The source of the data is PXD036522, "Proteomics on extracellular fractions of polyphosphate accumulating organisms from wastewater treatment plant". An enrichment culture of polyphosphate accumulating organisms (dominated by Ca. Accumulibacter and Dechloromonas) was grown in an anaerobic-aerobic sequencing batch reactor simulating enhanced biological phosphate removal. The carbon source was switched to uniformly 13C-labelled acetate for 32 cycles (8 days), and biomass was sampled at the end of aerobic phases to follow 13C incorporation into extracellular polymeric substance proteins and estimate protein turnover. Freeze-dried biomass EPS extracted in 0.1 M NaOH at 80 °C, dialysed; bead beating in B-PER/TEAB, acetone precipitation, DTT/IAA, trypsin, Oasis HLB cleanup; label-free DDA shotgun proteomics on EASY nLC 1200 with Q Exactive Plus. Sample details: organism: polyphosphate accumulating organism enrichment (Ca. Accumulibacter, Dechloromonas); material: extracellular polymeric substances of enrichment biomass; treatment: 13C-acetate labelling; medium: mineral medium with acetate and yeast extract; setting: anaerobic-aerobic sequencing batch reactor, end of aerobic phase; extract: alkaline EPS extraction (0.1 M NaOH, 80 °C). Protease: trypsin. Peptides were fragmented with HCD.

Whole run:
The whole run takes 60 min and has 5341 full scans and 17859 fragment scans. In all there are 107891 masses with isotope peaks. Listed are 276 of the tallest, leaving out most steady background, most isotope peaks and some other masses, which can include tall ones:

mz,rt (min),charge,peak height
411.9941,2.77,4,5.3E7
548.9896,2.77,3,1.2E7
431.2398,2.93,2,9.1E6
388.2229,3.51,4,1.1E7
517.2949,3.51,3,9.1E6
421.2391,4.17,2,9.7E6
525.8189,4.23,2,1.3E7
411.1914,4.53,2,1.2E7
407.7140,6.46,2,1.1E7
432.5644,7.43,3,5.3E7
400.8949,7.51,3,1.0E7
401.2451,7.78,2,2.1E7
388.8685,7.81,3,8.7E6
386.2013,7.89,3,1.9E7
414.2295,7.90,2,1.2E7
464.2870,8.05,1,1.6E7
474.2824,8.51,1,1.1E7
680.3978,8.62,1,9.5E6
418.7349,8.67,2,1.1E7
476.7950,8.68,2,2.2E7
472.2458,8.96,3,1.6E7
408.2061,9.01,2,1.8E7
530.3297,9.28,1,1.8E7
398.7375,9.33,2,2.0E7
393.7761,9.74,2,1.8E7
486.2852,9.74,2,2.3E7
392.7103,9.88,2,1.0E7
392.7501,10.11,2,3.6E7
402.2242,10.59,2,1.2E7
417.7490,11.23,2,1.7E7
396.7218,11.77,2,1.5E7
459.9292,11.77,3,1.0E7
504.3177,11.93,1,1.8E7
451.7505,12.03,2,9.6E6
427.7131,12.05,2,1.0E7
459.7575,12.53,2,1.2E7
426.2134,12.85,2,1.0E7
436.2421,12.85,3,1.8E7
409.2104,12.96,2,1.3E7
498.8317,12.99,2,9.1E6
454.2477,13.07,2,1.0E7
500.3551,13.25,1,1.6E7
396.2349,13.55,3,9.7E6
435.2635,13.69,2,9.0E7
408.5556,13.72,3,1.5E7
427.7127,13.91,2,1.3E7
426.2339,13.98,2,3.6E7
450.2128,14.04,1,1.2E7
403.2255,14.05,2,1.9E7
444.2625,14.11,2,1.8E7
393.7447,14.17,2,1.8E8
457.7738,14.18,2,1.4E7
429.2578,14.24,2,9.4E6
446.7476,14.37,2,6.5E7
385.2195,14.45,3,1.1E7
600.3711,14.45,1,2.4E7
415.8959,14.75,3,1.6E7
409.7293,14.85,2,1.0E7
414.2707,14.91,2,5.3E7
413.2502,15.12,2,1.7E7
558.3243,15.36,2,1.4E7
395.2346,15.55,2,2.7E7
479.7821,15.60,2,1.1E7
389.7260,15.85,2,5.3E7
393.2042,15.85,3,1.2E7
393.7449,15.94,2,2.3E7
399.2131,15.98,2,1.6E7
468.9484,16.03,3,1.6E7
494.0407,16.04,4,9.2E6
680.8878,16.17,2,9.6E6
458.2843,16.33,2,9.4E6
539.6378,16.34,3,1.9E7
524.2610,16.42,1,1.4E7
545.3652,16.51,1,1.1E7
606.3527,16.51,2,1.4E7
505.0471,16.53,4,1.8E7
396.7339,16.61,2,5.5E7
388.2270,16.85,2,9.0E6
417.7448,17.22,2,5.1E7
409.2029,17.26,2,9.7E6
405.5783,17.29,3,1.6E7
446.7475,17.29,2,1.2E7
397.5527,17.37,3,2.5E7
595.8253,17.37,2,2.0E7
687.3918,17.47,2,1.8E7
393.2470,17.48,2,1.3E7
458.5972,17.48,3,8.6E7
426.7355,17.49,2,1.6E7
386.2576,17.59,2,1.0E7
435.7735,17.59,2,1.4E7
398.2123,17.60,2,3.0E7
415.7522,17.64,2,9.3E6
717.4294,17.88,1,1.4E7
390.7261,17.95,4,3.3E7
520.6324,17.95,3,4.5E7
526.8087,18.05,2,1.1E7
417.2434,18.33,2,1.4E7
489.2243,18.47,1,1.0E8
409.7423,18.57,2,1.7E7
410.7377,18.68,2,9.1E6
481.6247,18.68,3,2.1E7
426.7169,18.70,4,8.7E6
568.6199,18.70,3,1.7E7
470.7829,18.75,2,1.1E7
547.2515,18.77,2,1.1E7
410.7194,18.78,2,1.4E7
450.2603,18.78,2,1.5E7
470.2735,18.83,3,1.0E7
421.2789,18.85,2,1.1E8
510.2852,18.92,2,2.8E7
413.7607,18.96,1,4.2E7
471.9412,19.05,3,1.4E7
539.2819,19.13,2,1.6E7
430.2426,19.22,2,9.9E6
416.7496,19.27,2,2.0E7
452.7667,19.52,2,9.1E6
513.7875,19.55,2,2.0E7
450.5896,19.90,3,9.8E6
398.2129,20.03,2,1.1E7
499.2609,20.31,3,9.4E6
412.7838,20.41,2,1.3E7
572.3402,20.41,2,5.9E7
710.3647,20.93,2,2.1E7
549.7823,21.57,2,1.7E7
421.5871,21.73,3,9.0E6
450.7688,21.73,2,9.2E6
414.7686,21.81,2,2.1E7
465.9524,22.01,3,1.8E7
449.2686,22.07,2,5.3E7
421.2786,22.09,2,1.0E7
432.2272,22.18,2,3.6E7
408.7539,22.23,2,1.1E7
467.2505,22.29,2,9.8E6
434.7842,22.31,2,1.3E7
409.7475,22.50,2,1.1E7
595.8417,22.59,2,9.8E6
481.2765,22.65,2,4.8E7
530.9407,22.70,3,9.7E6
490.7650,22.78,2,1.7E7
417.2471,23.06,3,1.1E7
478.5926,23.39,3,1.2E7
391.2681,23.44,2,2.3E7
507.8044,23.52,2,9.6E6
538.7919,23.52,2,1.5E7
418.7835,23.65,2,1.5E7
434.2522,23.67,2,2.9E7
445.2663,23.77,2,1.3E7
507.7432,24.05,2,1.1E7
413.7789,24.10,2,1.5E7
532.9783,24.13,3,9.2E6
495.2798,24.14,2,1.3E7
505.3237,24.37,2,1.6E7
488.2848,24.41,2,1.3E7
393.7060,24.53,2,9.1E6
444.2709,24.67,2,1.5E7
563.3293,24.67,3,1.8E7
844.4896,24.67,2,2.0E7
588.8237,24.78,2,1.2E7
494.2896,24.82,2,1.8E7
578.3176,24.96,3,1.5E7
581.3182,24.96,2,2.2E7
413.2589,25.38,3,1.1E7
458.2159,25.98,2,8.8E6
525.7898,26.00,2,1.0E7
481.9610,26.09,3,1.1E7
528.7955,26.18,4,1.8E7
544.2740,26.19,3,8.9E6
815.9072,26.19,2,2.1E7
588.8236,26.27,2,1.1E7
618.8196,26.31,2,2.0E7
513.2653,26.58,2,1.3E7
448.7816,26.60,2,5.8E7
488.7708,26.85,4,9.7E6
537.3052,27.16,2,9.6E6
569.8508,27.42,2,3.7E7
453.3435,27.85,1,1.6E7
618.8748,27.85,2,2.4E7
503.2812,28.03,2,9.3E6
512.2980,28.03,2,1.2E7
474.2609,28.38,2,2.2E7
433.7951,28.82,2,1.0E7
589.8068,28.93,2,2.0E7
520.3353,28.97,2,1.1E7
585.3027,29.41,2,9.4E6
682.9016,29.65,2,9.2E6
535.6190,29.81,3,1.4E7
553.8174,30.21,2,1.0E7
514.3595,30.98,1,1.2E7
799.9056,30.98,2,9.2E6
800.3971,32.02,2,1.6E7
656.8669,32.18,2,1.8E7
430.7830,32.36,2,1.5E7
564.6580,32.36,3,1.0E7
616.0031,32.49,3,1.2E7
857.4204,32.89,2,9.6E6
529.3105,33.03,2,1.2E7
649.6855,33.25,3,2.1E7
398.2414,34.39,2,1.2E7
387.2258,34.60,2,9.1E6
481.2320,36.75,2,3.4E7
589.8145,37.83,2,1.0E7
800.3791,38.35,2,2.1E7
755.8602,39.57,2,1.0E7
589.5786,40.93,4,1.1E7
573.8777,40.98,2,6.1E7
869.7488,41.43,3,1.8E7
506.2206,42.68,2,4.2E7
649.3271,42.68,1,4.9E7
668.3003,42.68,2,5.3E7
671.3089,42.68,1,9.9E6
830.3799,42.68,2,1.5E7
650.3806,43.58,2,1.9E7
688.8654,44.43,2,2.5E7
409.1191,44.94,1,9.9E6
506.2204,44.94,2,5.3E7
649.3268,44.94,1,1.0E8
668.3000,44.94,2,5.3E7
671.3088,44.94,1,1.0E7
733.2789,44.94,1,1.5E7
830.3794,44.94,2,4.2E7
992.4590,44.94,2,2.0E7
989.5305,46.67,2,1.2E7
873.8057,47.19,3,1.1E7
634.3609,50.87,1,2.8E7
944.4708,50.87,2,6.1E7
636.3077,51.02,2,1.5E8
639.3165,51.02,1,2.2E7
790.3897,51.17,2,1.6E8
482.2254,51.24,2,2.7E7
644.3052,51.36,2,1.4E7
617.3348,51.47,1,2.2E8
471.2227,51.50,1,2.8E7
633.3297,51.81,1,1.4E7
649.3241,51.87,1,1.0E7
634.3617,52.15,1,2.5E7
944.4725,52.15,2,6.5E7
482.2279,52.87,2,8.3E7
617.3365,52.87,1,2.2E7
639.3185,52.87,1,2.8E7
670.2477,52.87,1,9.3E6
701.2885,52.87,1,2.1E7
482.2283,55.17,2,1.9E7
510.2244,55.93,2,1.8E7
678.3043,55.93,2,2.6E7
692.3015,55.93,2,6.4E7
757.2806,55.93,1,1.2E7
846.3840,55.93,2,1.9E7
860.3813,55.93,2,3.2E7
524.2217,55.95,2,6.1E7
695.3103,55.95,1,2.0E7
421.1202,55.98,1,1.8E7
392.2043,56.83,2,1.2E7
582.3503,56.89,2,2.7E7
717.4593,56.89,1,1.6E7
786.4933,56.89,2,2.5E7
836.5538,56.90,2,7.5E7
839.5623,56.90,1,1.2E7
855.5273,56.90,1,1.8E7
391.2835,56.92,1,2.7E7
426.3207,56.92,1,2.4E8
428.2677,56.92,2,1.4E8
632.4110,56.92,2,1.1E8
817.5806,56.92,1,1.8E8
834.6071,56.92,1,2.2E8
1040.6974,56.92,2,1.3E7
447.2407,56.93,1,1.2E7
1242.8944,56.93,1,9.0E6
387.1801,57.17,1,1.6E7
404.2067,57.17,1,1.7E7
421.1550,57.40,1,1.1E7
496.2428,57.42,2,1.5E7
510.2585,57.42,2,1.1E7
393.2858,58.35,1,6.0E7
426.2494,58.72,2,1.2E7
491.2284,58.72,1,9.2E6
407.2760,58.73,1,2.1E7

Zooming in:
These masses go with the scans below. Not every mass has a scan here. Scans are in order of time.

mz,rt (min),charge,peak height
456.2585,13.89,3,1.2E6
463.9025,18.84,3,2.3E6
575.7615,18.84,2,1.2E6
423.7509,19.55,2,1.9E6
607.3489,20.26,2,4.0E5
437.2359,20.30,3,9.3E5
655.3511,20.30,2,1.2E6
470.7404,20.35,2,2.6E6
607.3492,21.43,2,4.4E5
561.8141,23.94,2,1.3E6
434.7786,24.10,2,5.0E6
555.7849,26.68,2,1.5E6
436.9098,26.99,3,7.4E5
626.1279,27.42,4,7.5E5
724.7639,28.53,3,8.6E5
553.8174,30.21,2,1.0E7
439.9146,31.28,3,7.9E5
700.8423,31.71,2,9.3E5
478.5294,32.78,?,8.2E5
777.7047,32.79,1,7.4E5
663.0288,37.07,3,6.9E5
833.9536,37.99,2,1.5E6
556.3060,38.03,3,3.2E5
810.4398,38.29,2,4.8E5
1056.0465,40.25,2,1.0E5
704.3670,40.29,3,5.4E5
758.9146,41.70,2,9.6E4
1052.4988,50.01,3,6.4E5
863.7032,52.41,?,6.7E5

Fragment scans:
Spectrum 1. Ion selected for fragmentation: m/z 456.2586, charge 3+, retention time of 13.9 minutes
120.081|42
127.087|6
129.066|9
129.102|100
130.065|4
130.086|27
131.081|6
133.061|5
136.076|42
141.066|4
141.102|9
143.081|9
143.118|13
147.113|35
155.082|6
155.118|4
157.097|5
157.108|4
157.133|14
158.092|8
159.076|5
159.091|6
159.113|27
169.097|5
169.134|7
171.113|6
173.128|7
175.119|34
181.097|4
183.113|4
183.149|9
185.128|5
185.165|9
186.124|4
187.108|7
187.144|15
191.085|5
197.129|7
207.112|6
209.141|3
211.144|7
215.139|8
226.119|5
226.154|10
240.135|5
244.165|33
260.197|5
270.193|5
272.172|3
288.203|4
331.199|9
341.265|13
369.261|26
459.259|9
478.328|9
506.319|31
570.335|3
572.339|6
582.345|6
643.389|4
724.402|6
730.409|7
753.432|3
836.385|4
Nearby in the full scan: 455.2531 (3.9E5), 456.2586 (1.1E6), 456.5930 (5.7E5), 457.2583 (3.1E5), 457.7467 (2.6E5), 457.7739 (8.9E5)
Marked peaks: [(129.102, "y1-H2O"), (147.113, "y1"), (244.165, "y2"), (506.319, "b4"), (130.086, "y1-NH3"), (369.261, "b3"), (341.265, "a3"), (226.154, "y2-H2O"), (331.199, "y3"), (459.259, "y5"), (478.328, "a4"), (730.409, "y8"), (572.339, "y6"), (127.087, "b2-NH3++"), (270.193, "b2"), (157.097, "y3-H2O++")]
Ranked matches:
#1 RLVHMSALGASPK - confident

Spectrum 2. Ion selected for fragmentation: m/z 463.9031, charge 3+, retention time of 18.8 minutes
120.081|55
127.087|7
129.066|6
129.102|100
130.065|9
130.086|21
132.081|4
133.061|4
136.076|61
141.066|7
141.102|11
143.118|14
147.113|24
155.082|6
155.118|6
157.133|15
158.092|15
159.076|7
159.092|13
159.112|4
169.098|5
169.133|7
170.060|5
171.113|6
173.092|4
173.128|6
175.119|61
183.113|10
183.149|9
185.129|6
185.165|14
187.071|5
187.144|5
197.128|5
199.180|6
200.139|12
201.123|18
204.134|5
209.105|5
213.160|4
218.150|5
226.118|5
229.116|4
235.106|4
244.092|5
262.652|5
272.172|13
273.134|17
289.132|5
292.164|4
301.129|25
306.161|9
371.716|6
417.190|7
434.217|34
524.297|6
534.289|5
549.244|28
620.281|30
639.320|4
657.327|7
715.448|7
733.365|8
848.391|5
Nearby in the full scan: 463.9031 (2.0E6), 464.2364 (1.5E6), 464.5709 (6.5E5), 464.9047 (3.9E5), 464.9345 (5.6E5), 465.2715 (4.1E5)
Marked peaks: [(136.076, "imm Y"), (175.119, "y1"), (434.217, "y3"), (620.281, "y5"), (549.244, "y4"), (301.129, "b2"), (273.134, "a2"), (158.092, "y1-NH3"), (306.161, "y2"), (733.365, "y6"), (417.190, "y3-NH3"), (524.297, "b4-H2O"), (289.132, "y2-NH3"), (262.652, "b4-H2O++"), (848.391, "y7"), (639.320, "b5-H2O")]
Ranked matches:
#1 HYKLDLADQMR - confident

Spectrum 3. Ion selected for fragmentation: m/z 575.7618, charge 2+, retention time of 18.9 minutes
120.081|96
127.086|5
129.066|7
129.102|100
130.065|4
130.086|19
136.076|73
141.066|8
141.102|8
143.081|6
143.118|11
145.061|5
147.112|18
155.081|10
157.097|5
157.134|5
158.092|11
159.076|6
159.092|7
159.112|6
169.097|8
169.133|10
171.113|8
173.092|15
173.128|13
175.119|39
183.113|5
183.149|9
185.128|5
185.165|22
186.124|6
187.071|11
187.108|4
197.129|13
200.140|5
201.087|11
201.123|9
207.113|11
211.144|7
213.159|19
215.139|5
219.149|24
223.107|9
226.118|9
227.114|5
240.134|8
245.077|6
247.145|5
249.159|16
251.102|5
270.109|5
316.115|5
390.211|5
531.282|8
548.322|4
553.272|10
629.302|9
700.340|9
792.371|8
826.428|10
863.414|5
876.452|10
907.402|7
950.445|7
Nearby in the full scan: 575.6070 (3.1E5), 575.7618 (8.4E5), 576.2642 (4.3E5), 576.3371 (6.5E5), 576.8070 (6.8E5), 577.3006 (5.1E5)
Marked peaks: [(120.081, "imm F"), (136.076, "imm Y"), (175.119, "y1"), (173.092, "a2"), (201.087, "b2"), (158.092, "y1-NH3"), (553.272, "y5"), (700.340, "y6"), (950.445, "y8"), (390.211, "y4"), (863.414, "y7"), (270.109, "b3-H2O")]
Ranked matches:
#1 AESYFYGTGR - confident

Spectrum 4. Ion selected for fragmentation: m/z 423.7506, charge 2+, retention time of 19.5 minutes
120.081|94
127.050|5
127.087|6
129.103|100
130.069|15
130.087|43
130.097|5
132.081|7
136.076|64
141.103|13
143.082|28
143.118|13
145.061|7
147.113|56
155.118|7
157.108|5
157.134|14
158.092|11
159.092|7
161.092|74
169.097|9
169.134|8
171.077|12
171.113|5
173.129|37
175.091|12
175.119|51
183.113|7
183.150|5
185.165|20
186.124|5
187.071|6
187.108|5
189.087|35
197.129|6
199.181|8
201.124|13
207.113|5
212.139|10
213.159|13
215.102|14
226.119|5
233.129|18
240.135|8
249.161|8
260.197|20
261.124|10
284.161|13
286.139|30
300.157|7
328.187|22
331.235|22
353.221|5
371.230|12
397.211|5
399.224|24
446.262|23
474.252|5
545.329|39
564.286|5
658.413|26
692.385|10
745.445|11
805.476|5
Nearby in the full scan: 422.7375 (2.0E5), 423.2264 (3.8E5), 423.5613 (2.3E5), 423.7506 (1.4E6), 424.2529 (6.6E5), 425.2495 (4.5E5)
Marked peaks: [(129.103, "y1-H2O"), (161.092, "a2"), (147.113, "y1"), (130.087, "y1-NH3"), (545.329, "y5"), (189.087, "b2"), (286.139, "internal-VDA"), (658.413, "y6"), (399.224, "internal-LVDA"), (446.262, "y4"), (328.187, "internal-LVD"), (331.235, "y3"), (260.197, "y2"), (284.161, "b3-H2O"), (171.077, "b2-H2O"), (745.445, "y7"), (300.157, "internal-DAI")]
Ranked matches:
#1 TSLVDAIK - confident

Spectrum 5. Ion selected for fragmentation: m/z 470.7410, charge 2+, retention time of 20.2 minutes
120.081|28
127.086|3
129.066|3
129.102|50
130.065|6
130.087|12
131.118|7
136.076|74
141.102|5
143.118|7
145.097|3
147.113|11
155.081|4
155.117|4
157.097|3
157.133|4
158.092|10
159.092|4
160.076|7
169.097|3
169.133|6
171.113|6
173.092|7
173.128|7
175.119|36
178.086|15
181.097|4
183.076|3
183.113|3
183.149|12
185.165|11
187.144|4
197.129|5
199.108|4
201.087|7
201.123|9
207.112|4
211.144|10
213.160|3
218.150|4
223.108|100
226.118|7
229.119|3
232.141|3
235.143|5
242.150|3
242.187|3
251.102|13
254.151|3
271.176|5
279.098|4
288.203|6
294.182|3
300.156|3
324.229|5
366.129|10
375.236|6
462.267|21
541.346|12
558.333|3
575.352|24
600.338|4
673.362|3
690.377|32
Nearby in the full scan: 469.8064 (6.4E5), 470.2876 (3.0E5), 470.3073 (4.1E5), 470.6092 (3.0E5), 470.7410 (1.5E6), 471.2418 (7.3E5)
Marked peaks: [(223.108, "a2"), (136.076, "imm Y"), (175.119, "y1"), (690.377, "y6"), (575.352, "y5"), (462.267, "y4"), (251.102, "b2"), (158.092, "y1-NH3"), (366.129, "b3"), (201.123, "internal-LS"), (173.128, "internal-LS-CO"), (375.236, "y3"), (288.203, "y2"), (271.176, "y2-NH3"), (279.098, "internal-YD"), (183.113, "internal-LS-H2O"), (229.119, "internal-DL")]
Ranked matches:
#1 SYDLSSLR - confident

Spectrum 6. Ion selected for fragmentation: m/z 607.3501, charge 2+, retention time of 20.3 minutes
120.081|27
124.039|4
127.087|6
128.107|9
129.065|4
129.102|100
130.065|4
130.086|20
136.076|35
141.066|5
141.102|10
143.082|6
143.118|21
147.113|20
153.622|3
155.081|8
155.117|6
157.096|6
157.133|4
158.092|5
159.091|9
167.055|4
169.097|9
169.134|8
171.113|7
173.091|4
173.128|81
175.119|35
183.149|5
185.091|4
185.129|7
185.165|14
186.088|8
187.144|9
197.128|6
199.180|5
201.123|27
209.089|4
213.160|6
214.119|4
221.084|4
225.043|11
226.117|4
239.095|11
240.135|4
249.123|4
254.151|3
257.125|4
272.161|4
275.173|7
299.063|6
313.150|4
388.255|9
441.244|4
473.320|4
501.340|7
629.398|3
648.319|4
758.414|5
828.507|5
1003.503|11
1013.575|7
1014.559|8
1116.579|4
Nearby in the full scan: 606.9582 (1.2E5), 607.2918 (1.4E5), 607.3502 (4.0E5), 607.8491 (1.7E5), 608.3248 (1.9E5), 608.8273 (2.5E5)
Marked peaks: [(129.102, "y1-H2O"), (173.128, "a2"), (201.123, "b2"), (130.086, "y1-NH3"), (147.113, "y1"), (388.255, "y4"), (1013.575, "y10"), (275.173, "y3"), (501.340, "y5"), (272.161, "b3"), (441.244, "internal-AQQL"), (257.125, "internal-ANA"), (254.151, "b3-H2O"), (629.398, "y6")]
Ranked matches:
#1 TVANAQQLLGAK - confident

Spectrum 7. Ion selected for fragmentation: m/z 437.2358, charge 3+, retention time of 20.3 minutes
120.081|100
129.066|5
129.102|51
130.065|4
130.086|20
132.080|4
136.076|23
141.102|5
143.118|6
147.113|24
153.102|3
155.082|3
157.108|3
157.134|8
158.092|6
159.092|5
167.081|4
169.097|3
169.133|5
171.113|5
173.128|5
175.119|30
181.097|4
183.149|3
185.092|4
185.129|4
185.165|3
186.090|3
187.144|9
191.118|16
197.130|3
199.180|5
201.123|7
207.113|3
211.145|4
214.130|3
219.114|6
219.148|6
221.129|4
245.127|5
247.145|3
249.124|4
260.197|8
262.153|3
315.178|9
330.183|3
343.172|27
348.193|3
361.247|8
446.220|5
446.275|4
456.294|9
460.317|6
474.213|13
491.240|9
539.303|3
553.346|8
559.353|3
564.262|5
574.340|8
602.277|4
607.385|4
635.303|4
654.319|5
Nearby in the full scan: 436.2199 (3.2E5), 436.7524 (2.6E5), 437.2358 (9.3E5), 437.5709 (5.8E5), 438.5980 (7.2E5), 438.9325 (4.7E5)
Marked peaks: [(120.081, "imm F"), (129.102, "y1-H2O"), (343.172, "b3"), (147.113, "y1"), (130.086, "y1-NH3"), (474.213, "b4"), (315.178, "a3"), (460.317, "y4"), (446.220, "a4"), (607.385, "y5"), (602.277, "b5"), (214.130, "b2")]
Ranked matches:
#1 RGEMQTFITVK - confident

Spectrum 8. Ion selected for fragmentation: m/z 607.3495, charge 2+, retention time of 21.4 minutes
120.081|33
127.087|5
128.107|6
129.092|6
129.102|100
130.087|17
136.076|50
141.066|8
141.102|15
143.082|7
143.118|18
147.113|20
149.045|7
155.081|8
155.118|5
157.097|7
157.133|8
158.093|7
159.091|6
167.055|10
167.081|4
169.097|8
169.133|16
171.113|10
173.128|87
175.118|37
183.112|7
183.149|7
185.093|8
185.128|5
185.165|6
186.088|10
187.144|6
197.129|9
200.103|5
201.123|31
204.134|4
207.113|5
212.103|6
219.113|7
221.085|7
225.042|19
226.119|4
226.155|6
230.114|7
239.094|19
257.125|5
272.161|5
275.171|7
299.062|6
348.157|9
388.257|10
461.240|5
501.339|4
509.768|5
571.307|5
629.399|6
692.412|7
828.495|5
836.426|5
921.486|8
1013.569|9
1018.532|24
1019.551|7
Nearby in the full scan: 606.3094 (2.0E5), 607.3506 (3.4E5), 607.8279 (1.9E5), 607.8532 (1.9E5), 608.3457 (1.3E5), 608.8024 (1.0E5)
The same precursor as scan 6. The peaks in common include scan 6's b2, b3, y1, y3, y4, y5, y6 and y10.
Marked peaks: [(129.102, "y1-H2O"), (173.128, "a2"), (201.123, "b2"), (147.113, "y1"), (130.087, "y1-NH3"), (388.257, "y4"), (1013.569, "y10"), (275.171, "y3"), (183.112, "b2-H2O"), (629.399, "y6"), (828.495, "y8"), (257.125, "internal-ANA"), (272.161, "b3"), (501.339, "y5")]
Ranked matches:
#1 TVANAQQLLGAK - confident

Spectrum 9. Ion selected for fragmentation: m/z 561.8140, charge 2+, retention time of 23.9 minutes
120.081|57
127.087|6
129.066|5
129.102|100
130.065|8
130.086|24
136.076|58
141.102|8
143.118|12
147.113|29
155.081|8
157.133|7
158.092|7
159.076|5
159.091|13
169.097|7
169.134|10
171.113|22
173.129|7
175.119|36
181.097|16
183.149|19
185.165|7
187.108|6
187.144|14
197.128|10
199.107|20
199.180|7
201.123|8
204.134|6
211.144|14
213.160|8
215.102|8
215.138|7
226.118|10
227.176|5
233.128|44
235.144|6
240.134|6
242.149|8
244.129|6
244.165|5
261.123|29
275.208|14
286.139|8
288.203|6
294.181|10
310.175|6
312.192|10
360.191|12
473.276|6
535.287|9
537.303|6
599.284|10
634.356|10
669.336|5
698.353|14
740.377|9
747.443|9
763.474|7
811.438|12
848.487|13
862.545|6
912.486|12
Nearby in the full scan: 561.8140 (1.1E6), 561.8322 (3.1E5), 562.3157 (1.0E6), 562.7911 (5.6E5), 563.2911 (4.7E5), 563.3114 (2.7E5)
Marked peaks: [(129.102, "y1-H2O"), (136.076, "imm Y"), (147.113, "y1"), (130.086, "y1-NH3"), (183.149, "a2"), (211.144, "b2"), (698.353, "y6"), (848.487, "y8-CH4SO"), (912.486, "y8"), (811.438, "y7"), (634.356, "y6-CH4SO"), (599.284, "y5"), (312.192, "b3"), (294.181, "b3-H2O"), (747.443, "y7-CH4SO"), (535.287, "y5-CH4SO"), (310.175, "y2")]
Ranked matches:
#1 LPTIVAM(+15.99)AYK - confident

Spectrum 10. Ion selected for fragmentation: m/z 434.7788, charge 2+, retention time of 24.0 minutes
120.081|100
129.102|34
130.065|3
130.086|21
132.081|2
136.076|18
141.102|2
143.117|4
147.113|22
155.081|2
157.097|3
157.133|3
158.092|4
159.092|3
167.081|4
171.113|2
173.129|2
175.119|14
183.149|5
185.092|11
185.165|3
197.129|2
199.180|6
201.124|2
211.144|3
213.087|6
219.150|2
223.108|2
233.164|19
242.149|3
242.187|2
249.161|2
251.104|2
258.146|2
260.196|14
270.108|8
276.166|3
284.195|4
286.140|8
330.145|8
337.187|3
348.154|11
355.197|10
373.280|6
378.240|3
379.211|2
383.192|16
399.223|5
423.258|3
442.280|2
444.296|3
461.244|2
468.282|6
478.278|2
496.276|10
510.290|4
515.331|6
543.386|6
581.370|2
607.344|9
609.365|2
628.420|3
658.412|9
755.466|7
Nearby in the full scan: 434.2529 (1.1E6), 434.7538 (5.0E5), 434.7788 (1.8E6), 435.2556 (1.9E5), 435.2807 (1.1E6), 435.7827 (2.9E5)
Marked peaks: [(129.102, "y1-H2O"), (147.113, "y1"), (130.086, "y1-NH3"), (260.196, "y2"), (658.412, "y6"), (755.466, "y7"), (183.149, "a2"), (510.290, "b5"), (211.144, "b2"), (378.240, "y7++"), (242.187, "y2-H2O"), (609.365, "b6")]
Ranked matches:
#1 LPGIEVLK - probable

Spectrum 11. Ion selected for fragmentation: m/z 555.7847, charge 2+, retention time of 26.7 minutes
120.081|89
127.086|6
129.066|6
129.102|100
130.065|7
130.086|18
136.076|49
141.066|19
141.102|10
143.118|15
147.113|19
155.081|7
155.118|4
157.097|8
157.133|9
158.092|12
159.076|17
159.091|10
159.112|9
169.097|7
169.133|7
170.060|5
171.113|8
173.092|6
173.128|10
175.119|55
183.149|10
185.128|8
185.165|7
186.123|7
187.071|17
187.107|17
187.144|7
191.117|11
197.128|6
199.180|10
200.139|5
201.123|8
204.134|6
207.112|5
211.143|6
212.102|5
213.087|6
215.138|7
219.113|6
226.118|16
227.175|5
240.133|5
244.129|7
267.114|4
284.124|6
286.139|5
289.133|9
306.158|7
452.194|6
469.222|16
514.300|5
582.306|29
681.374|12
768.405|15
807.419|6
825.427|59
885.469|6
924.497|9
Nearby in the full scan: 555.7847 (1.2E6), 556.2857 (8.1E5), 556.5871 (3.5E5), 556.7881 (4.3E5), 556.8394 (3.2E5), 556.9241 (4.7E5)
Marked peaks: [(825.427, "y7"), (175.119, "y1"), (136.076, "imm Y"), (582.306, "y4"), (159.076, "a2"), (187.071, "b2"), (469.222, "y3"), (226.118, "internal-VGS-H2O"), (768.405, "y6"), (681.374, "y5"), (158.092, "y1-NH3"), (289.133, "y2-NH3"), (924.497, "y8"), (244.129, "internal-VGS"), (306.158, "y2"), (807.419, "y7-H2O"), (452.194, "y3-NH3"), (286.139, "b3")]
Ranked matches:
#1 ADVGSVLYMR - confident

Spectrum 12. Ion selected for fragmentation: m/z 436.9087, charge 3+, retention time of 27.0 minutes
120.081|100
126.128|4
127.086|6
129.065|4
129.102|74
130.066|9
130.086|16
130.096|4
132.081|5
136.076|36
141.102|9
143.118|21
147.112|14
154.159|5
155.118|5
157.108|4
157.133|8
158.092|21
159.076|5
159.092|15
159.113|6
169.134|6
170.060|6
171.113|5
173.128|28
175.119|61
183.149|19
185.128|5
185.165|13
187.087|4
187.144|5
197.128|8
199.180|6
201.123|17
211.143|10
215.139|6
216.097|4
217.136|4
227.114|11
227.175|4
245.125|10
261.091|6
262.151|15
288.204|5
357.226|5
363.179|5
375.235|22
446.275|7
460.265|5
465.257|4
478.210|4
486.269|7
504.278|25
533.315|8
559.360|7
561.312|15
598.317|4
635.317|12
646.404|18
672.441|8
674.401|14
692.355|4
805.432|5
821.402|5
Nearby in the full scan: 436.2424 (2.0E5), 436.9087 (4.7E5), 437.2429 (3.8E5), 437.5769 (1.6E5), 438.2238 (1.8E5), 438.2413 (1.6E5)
Marked peaks: [(120.081, "imm F"), (175.119, "y1"), (173.128, "a2"), (504.278, "y4"), (375.235, "y3"), (158.092, "y1-NH3"), (143.118, "internal-GL-CO"), (646.404, "a6"), (201.123, "b2"), (262.151, "y2"), (561.312, "b5"), (674.401, "b6"), (635.317, "y5"), (245.125, "y2-NH3"), (533.315, "a5"), (486.269, "y4-H2O"), (261.091, "internal-ME"), (171.113, "internal-GL"), (805.432, "b7"), (357.226, "b3"), (157.108, "y1-H2O"), (598.317, "y10++")]
Ranked matches:
#1 ISRFGLMELSR - confident

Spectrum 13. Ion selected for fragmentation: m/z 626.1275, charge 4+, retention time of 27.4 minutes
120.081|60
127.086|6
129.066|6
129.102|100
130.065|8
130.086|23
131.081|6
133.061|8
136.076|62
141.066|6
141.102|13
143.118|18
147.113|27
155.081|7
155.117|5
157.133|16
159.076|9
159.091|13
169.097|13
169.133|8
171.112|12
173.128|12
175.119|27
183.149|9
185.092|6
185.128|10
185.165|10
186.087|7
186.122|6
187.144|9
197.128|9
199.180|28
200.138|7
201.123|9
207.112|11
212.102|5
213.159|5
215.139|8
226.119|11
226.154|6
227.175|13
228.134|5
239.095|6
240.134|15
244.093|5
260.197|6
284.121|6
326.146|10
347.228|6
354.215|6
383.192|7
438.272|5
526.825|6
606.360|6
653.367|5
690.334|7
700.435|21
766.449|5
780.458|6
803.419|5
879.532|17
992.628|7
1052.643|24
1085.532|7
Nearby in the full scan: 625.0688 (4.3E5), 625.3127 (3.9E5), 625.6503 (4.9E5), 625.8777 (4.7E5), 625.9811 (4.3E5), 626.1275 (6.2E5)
Marked peaks: [(129.102, "y1-H2O"), (199.180, "a2"), (147.113, "y1"), (1052.643, "y10"), (130.086, "y1-NH3"), (700.435, "y6"), (879.532, "b9"), (240.134, "internal-PAA"), (227.175, "b2"), (383.192, "internal-PDAV"), (186.087, "internal-GGA"), (526.825, "y10++"), (780.458, "b8"), (354.215, "internal-PQK"), (347.228, "y3"), (260.197, "y2"), (228.134, "internal-IGG")]
Ranked matches:
#1 ILAAKPDAVLIGGAGTPAALPQKSLK isolated at M+1 - probable

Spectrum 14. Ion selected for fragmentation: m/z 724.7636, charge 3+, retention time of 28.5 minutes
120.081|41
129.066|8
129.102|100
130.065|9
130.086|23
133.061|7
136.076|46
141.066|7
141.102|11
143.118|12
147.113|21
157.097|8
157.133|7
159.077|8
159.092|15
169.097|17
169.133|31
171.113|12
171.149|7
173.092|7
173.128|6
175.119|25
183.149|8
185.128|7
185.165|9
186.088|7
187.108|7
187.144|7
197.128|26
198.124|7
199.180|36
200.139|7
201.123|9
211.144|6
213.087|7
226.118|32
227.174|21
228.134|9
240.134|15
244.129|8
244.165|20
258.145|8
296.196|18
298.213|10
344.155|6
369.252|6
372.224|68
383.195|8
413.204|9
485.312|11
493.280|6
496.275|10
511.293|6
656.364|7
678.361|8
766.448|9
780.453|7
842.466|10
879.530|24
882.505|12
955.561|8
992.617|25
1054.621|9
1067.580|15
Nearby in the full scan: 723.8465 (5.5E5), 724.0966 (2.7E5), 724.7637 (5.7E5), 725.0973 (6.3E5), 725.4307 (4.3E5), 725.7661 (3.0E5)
Marked peaks: [(129.102, "y1-H2O"), (372.224, "y3"), (199.180, "a2"), (992.617, "b10"), (879.530, "b9"), (130.086, "y1-NH3"), (227.174, "b2"), (147.113, "y1"), (1067.580, "y12"), (240.134, "internal-PAA"), (882.505, "y9"), (485.312, "y4"), (496.275, "internal-PDAVL"), (298.213, "b3"), (228.134, "internal-IGG"), (258.145, "y2-NH3"), (383.195, "internal-PDAV"), (780.453, "b8"), (186.088, "internal-GGA"), (369.252, "b4")]
Ranked matches:
#1 ILAAKPDAVLIGGAGTPAALPQK - confident

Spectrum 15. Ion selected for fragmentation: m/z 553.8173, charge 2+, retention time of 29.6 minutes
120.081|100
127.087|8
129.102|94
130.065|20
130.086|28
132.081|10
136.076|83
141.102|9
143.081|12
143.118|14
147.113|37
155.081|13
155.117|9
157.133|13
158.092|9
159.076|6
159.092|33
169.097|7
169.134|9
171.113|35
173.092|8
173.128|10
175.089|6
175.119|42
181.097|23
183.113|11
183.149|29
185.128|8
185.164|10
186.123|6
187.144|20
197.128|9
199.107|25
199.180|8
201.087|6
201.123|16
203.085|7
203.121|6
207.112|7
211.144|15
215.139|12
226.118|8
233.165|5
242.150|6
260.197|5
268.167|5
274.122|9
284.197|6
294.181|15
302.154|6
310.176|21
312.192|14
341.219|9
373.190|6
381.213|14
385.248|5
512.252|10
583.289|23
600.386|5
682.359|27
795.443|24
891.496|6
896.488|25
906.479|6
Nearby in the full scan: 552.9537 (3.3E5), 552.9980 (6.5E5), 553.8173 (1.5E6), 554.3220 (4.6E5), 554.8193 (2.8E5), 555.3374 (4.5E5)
Against scan 9, the neutral mass is about 15.99 Da lighter. The peaks in common include scan 9's b2, b3, y1 and y2. Shifted by that mass: scan 9's y5 to 583.289, y6 to 682.359, y7 to 795.443, y8 to 896.488.
Marked peaks: [(129.102, "y1-H2O"), (136.076, "imm Y"), (147.113, "y1"), (183.149, "a2"), (130.086, "y1-NH3"), (682.359, "y6"), (896.488, "y8"), (795.443, "y7"), (583.289, "y5"), (310.176, "y2"), (294.181, "b3-H2O"), (211.144, "b2"), (312.192, "b3"), (381.213, "y3"), (512.252, "y4"), (274.122, "internal-AMA"), (373.190, "internal-VAMA"), (284.197, "a3"), (302.154, "internal-VAM")]
Ranked matches:
#1 LPTIVAMAYK - confident

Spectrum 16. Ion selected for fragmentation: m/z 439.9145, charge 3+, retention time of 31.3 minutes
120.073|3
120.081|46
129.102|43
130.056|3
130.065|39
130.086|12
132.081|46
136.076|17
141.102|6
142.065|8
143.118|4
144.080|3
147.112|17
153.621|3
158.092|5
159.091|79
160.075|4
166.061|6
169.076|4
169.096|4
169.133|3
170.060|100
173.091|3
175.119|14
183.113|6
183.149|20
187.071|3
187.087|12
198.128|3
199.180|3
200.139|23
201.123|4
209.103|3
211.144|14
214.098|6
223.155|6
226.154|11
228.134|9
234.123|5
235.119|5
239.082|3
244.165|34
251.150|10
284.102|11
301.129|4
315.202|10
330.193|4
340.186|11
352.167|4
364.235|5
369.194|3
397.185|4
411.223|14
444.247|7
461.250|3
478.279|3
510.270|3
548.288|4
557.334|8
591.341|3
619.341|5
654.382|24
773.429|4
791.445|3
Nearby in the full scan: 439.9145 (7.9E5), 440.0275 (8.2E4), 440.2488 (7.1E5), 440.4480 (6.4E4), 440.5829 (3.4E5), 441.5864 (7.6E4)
Marked peaks: [(159.091, "imm W"), (129.102, "y1-H2O"), (244.165, "y2"), (654.382, "y6"), (147.112, "y1"), (411.223, "internal-PLEA"), (130.086, "y1-NH3"), (284.102, "b2-NH3"), (226.154, "y2-H2O"), (340.186, "internal-PLE"), (315.202, "y3"), (557.334, "y5"), (444.247, "y4"), (364.235, "internal-LLH"), (301.129, "b2"), (397.185, "b3-NH3"), (773.429, "y7-H2O"), (478.279, "internal-NLLH"), (791.445, "y7"), (510.270, "b4-NH3")]
Ranked matches:
#1 WNLLHPLEAPK - confident

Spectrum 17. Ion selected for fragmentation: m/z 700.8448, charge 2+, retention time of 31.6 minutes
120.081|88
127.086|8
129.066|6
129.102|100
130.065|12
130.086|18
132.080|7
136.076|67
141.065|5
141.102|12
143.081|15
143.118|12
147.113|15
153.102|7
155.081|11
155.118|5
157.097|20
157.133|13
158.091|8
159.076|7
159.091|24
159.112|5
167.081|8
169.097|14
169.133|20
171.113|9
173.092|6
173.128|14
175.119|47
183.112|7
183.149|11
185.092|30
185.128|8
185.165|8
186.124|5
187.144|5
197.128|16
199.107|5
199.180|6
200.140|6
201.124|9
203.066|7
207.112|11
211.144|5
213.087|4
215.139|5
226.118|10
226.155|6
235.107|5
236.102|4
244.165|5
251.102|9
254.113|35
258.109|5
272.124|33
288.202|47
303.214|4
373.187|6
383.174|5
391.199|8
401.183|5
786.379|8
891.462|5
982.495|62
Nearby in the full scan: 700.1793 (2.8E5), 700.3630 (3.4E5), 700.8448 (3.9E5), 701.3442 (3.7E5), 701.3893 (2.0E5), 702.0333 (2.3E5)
Marked peaks: [(120.081, "imm F"), (136.076, "imm Y"), (982.495, "y8"), (175.119, "y1"), (288.202, "y2"), (254.113, "b3-H2O"), (272.124, "b3"), (185.092, "b2"), (157.097, "a2"), (169.133, "internal-PV-CO"), (197.128, "internal-PV"), (207.112, "internal-SF-CO"), (786.379, "y6"), (158.091, "y1-NH3"), (167.081, "b2-H2O"), (401.183, "b4-H2O"), (235.107, "internal-SF")]
Ranked matches:
#1 SPSFPVYGYDLR - confident

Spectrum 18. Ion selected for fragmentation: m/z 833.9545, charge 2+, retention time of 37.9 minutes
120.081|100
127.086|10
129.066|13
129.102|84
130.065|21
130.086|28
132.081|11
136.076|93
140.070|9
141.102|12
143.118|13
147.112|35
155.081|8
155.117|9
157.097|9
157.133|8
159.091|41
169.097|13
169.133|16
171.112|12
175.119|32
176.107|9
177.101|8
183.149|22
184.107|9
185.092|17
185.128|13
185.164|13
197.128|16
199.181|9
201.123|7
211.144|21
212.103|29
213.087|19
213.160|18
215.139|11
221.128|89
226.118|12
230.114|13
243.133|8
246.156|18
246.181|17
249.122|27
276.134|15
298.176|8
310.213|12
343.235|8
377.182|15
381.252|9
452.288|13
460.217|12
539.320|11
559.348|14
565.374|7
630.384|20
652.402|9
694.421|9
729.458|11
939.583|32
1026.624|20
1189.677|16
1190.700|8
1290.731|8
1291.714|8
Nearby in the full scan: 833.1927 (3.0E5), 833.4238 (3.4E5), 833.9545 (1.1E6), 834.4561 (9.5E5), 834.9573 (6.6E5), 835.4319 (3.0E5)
Marked peaks: [(120.081, "imm F"), (136.076, "imm Y"), (221.128, "a2"), (129.102, "y1-H2O"), (147.112, "y1"), (939.583, "y9"), (212.103, "internal-QT-H2O"), (130.086, "y1-NH3"), (249.122, "b2"), (183.149, "internal-PL-CO"), (211.144, "internal-PL"), (630.384, "y6"), (1026.624, "y10"), (213.160, "internal-LV"), (185.092, "internal-SP"), (246.181, "y2"), (1189.677, "y11"), (276.134, "internal-FQ"), (377.182, "b3"), (559.348, "y5"), (230.114, "internal-QT"), (185.128, "internal-AI"), (185.164, "internal-LV-CO"), (452.288, "internal-PLVAA"), (143.118, "internal-VA-CO"), (171.112, "internal-VA"), (460.217, "b4-H2O"), (310.213, "internal-PLV"), (729.458, "y7"), (215.139, "internal-IE-CO"), (381.252, "internal-PLVA"), (157.097, "internal-SP-CO"), (157.133, "internal-AI-CO"), (298.176, "internal-SPL"), (1290.731, "y12"), (243.133, "internal-IE"), (565.374, "internal-PLVAAI")]
Ranked matches:
#1 TFQTYSPLVAAIEVK - confident

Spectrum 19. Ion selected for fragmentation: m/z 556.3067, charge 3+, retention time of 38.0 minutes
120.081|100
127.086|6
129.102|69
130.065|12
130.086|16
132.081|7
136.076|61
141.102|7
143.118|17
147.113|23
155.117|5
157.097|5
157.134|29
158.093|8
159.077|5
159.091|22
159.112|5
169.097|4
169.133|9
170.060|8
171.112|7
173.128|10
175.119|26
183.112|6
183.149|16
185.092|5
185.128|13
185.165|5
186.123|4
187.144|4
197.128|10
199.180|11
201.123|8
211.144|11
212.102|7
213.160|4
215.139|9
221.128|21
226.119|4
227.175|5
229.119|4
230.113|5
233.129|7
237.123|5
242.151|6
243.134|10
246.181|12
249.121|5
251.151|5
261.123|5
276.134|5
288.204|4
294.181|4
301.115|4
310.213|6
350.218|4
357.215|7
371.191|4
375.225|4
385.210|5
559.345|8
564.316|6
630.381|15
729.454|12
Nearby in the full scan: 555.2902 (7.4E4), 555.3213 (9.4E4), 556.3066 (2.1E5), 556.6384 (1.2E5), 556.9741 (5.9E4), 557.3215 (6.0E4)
The same neutral mass as scan 18, in a different charge state and at about the same time. Recurring here: scan 18's b2, y1, y2, y5, y6 and y7.
Marked peaks: [(120.081, "imm F"), (129.102, "y1-H2O"), (136.076, "imm Y"), (147.113, "y1"), (221.128, "a2"), (130.086, "y1-NH3"), (630.381, "y6"), (729.454, "y7"), (246.181, "y2"), (559.345, "y5"), (357.215, "y3-H2O"), (310.213, "internal-PLV"), (242.151, "internal-VAA"), (385.210, "internal-AAIE"), (249.121, "b2"), (375.225, "y3")]
Ranked matches:
#1 TFQTYSPLVAAIEVK - confident

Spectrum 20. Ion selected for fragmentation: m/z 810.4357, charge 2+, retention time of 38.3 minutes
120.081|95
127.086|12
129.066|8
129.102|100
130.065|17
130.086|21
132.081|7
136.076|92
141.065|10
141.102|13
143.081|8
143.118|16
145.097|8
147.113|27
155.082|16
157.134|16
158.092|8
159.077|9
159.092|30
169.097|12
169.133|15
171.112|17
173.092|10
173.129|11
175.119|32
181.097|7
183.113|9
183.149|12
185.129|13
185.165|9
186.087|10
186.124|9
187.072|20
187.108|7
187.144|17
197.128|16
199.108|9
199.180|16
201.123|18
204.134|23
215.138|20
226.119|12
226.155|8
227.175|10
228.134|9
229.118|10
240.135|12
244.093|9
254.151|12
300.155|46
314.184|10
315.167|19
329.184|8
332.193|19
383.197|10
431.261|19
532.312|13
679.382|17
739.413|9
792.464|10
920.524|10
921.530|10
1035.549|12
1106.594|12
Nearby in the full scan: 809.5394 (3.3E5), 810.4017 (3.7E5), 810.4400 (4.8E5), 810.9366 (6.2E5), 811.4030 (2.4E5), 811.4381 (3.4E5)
Marked peaks: [(129.102, "y1-H2O"), (120.081, "imm F"), (300.155, "b3"), (147.113, "y1"), (204.134, "y2"), (130.086, "y1-NH3"), (187.072, "b2"), (332.193, "y3"), (431.261, "y4"), (315.167, "y3-NH3"), (679.382, "y6"), (532.312, "y5"), (1035.549, "y10"), (1106.594, "y11"), (792.464, "y7"), (314.184, "y3-H2O"), (921.530, "y9 isotope"), (920.524, "y9"), (186.124, "y2-H2O"), (159.077, "a2"), (244.093, "internal-AN(+0.98)G"), (329.184, "internal-TVQ"), (187.108, "y2-NH3")]
Ranked matches:
#1 ADLLTAN(+0.98)GAIFTVQGK - confident

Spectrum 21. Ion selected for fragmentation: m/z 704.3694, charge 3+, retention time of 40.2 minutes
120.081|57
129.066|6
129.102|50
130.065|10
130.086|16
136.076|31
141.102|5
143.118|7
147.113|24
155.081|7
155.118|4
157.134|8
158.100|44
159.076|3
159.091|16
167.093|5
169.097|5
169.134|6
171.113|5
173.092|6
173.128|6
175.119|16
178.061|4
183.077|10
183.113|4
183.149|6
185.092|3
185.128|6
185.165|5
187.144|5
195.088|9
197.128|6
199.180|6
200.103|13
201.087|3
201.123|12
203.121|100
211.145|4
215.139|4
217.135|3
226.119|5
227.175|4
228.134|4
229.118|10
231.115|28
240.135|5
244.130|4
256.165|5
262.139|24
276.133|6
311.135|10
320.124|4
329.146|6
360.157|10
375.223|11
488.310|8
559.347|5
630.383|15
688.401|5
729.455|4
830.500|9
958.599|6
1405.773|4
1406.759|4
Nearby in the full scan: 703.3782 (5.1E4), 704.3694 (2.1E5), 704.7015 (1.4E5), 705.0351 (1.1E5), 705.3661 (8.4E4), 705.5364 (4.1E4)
Marked peaks: [(203.121, "a2"), (120.081, "imm F"), (129.102, "y1-H2O"), (231.115, "b2"), (262.139, "y2"), (147.113, "y1"), (130.086, "y1-NH3"), (630.383, "y6"), (200.103, "internal-AQ"), (201.123, "internal-TV"), (375.223, "y3"), (183.077, "internal-EA-H2O"), (311.135, "internal-EAQ-H2O"), (360.157, "b3"), (229.118, "internal-VE"), (830.500, "y8"), (488.310, "y4"), (157.134, "internal-AL-CO"), (143.118, "internal-VA-CO"), (185.128, "internal-AL"), (329.146, "internal-EAQ"), (173.092, "internal-EA-CO"), (199.180, "internal-LL-CO"), (276.133, "internal-QF"), (958.599, "y9"), (173.128, "internal-TV-CO"), (256.165, "internal-AAL"), (171.113, "internal-VA"), (559.347, "y5"), (183.113, "internal-TV-H2O"), (320.124, "internal-FGD"), (244.130, "y2-H2O"), (1405.773, "y13"), (729.455, "y7"), (227.175, "internal-LL"), (201.087, "internal-EA")]
Ranked matches:
#1 MVEAQFGDFQKTVAALLDK - confident

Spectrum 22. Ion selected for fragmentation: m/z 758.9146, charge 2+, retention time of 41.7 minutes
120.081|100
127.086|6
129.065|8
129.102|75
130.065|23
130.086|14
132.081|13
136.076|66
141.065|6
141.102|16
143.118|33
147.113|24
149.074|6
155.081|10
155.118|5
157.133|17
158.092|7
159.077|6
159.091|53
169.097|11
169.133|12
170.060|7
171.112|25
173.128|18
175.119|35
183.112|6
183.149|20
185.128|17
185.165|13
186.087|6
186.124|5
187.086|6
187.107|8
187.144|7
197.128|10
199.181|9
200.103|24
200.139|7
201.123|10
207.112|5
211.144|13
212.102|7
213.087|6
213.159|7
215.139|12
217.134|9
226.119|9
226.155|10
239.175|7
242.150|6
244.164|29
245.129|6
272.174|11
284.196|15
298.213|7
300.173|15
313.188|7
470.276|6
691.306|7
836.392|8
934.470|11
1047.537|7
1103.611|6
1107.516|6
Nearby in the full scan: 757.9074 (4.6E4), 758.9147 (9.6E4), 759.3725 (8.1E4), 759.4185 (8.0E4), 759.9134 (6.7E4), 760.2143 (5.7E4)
Marked peaks: [(120.081, "imm F"), (129.102, "y1-H2O"), (159.091, "imm W"), (143.118, "a2"), (244.164, "y2"), (171.112, "b2"), (147.113, "y1"), (284.196, "b3"), (130.086, "y1-NH3"), (934.470, "y9"), (226.155, "y2-H2O"), (1047.537, "y10"), (470.276, "b4")]
Ranked matches:
#1 AVLWIVANFGSDPK - probable

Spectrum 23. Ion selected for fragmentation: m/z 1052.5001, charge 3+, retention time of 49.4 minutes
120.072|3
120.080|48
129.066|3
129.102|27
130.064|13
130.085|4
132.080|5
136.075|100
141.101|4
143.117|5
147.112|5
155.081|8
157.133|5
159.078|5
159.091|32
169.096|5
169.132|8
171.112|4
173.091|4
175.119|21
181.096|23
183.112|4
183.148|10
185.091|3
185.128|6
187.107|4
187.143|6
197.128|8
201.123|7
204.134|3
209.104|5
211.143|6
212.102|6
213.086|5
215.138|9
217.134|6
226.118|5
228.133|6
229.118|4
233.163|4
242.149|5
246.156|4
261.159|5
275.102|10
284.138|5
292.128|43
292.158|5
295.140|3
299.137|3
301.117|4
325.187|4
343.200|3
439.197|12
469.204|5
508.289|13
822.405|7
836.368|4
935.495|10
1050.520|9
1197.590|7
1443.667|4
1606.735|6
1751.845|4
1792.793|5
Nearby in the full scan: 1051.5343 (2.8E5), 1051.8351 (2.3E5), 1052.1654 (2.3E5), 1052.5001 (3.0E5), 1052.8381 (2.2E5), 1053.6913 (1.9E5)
Marked peaks: [(136.075, "imm Y"), (120.080, "imm F"), (292.128, "b2"), (159.091, "imm W"), (175.119, "y1"), (508.289, "y4"), (439.197, "b3"), (275.102, "b2-NH3"), (935.495, "y8"), (215.138, "internal-IT"), (1050.520, "y9"), (197.128, "internal-IT-H2O"), (201.123, "internal-DL-CO"), (822.405, "y7"), (1197.590, "y10"), (187.143, "internal-IT-CO"), (1606.735, "y13"), (185.128, "internal-LA"), (157.133, "internal-LA-CO"), (242.149, "internal-LAG"), (261.159, "internal-FI"), (1792.793, "y14"), (143.117, "internal-GI-CO"), (246.156, "y2"), (233.163, "internal-FI-CO"), (171.112, "internal-GI"), (229.118, "internal-DL"), (1443.667, "y12"), (129.066, "internal-AG"), (343.200, "internal-TLAG")]
Ranked matches:
#1 YQFITLAGIHSMWYN(+0.98)MFDLAQDYVAR isolated at M+1 - probable

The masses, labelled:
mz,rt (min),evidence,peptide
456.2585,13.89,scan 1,RLVHMSALGASPK
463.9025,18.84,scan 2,HYKLDLADQMR
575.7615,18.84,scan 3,AESYFYGTGR
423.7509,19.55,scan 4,TSLVDAIK
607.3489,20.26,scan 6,TVANAQQLLGAK
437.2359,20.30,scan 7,RGEMQTFITVK
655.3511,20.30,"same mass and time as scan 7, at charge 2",RGEMQTFITVK
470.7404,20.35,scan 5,SYDLSSLR
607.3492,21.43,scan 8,TVANAQQLLGAK
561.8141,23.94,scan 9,LPTIVAM(+15.99)AYK
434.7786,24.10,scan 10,LPGIEVLK
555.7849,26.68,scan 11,ADVGSVLYMR
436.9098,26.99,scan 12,ISRFGLMELSR
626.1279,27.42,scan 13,ILAAKPDAVLIGGAGTPAALPQKSLK isolated at M+1
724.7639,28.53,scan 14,ILAAKPDAVLIGGAGTPAALPQK
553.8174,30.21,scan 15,LPTIVAMAYK
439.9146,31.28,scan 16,WNLLHPLEAPK
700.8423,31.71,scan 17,SPSFPVYGYDLR
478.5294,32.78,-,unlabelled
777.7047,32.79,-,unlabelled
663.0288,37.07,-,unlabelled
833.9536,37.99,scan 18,TFQTYSPLVAAIEVK
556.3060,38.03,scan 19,TFQTYSPLVAAIEVK
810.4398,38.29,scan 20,ADLLTAN(+0.98)GAIFTVQGK
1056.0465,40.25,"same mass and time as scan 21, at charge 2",MVEAQFGDFQKTVAALLDK
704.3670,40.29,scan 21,MVEAQFGDFQKTVAALLDK
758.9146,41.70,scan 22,AVLWIVANFGSDPK
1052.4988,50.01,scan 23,YQFITLAGIHSMWYN(+0.98)MFDLAQDYVAR isolated at M+1
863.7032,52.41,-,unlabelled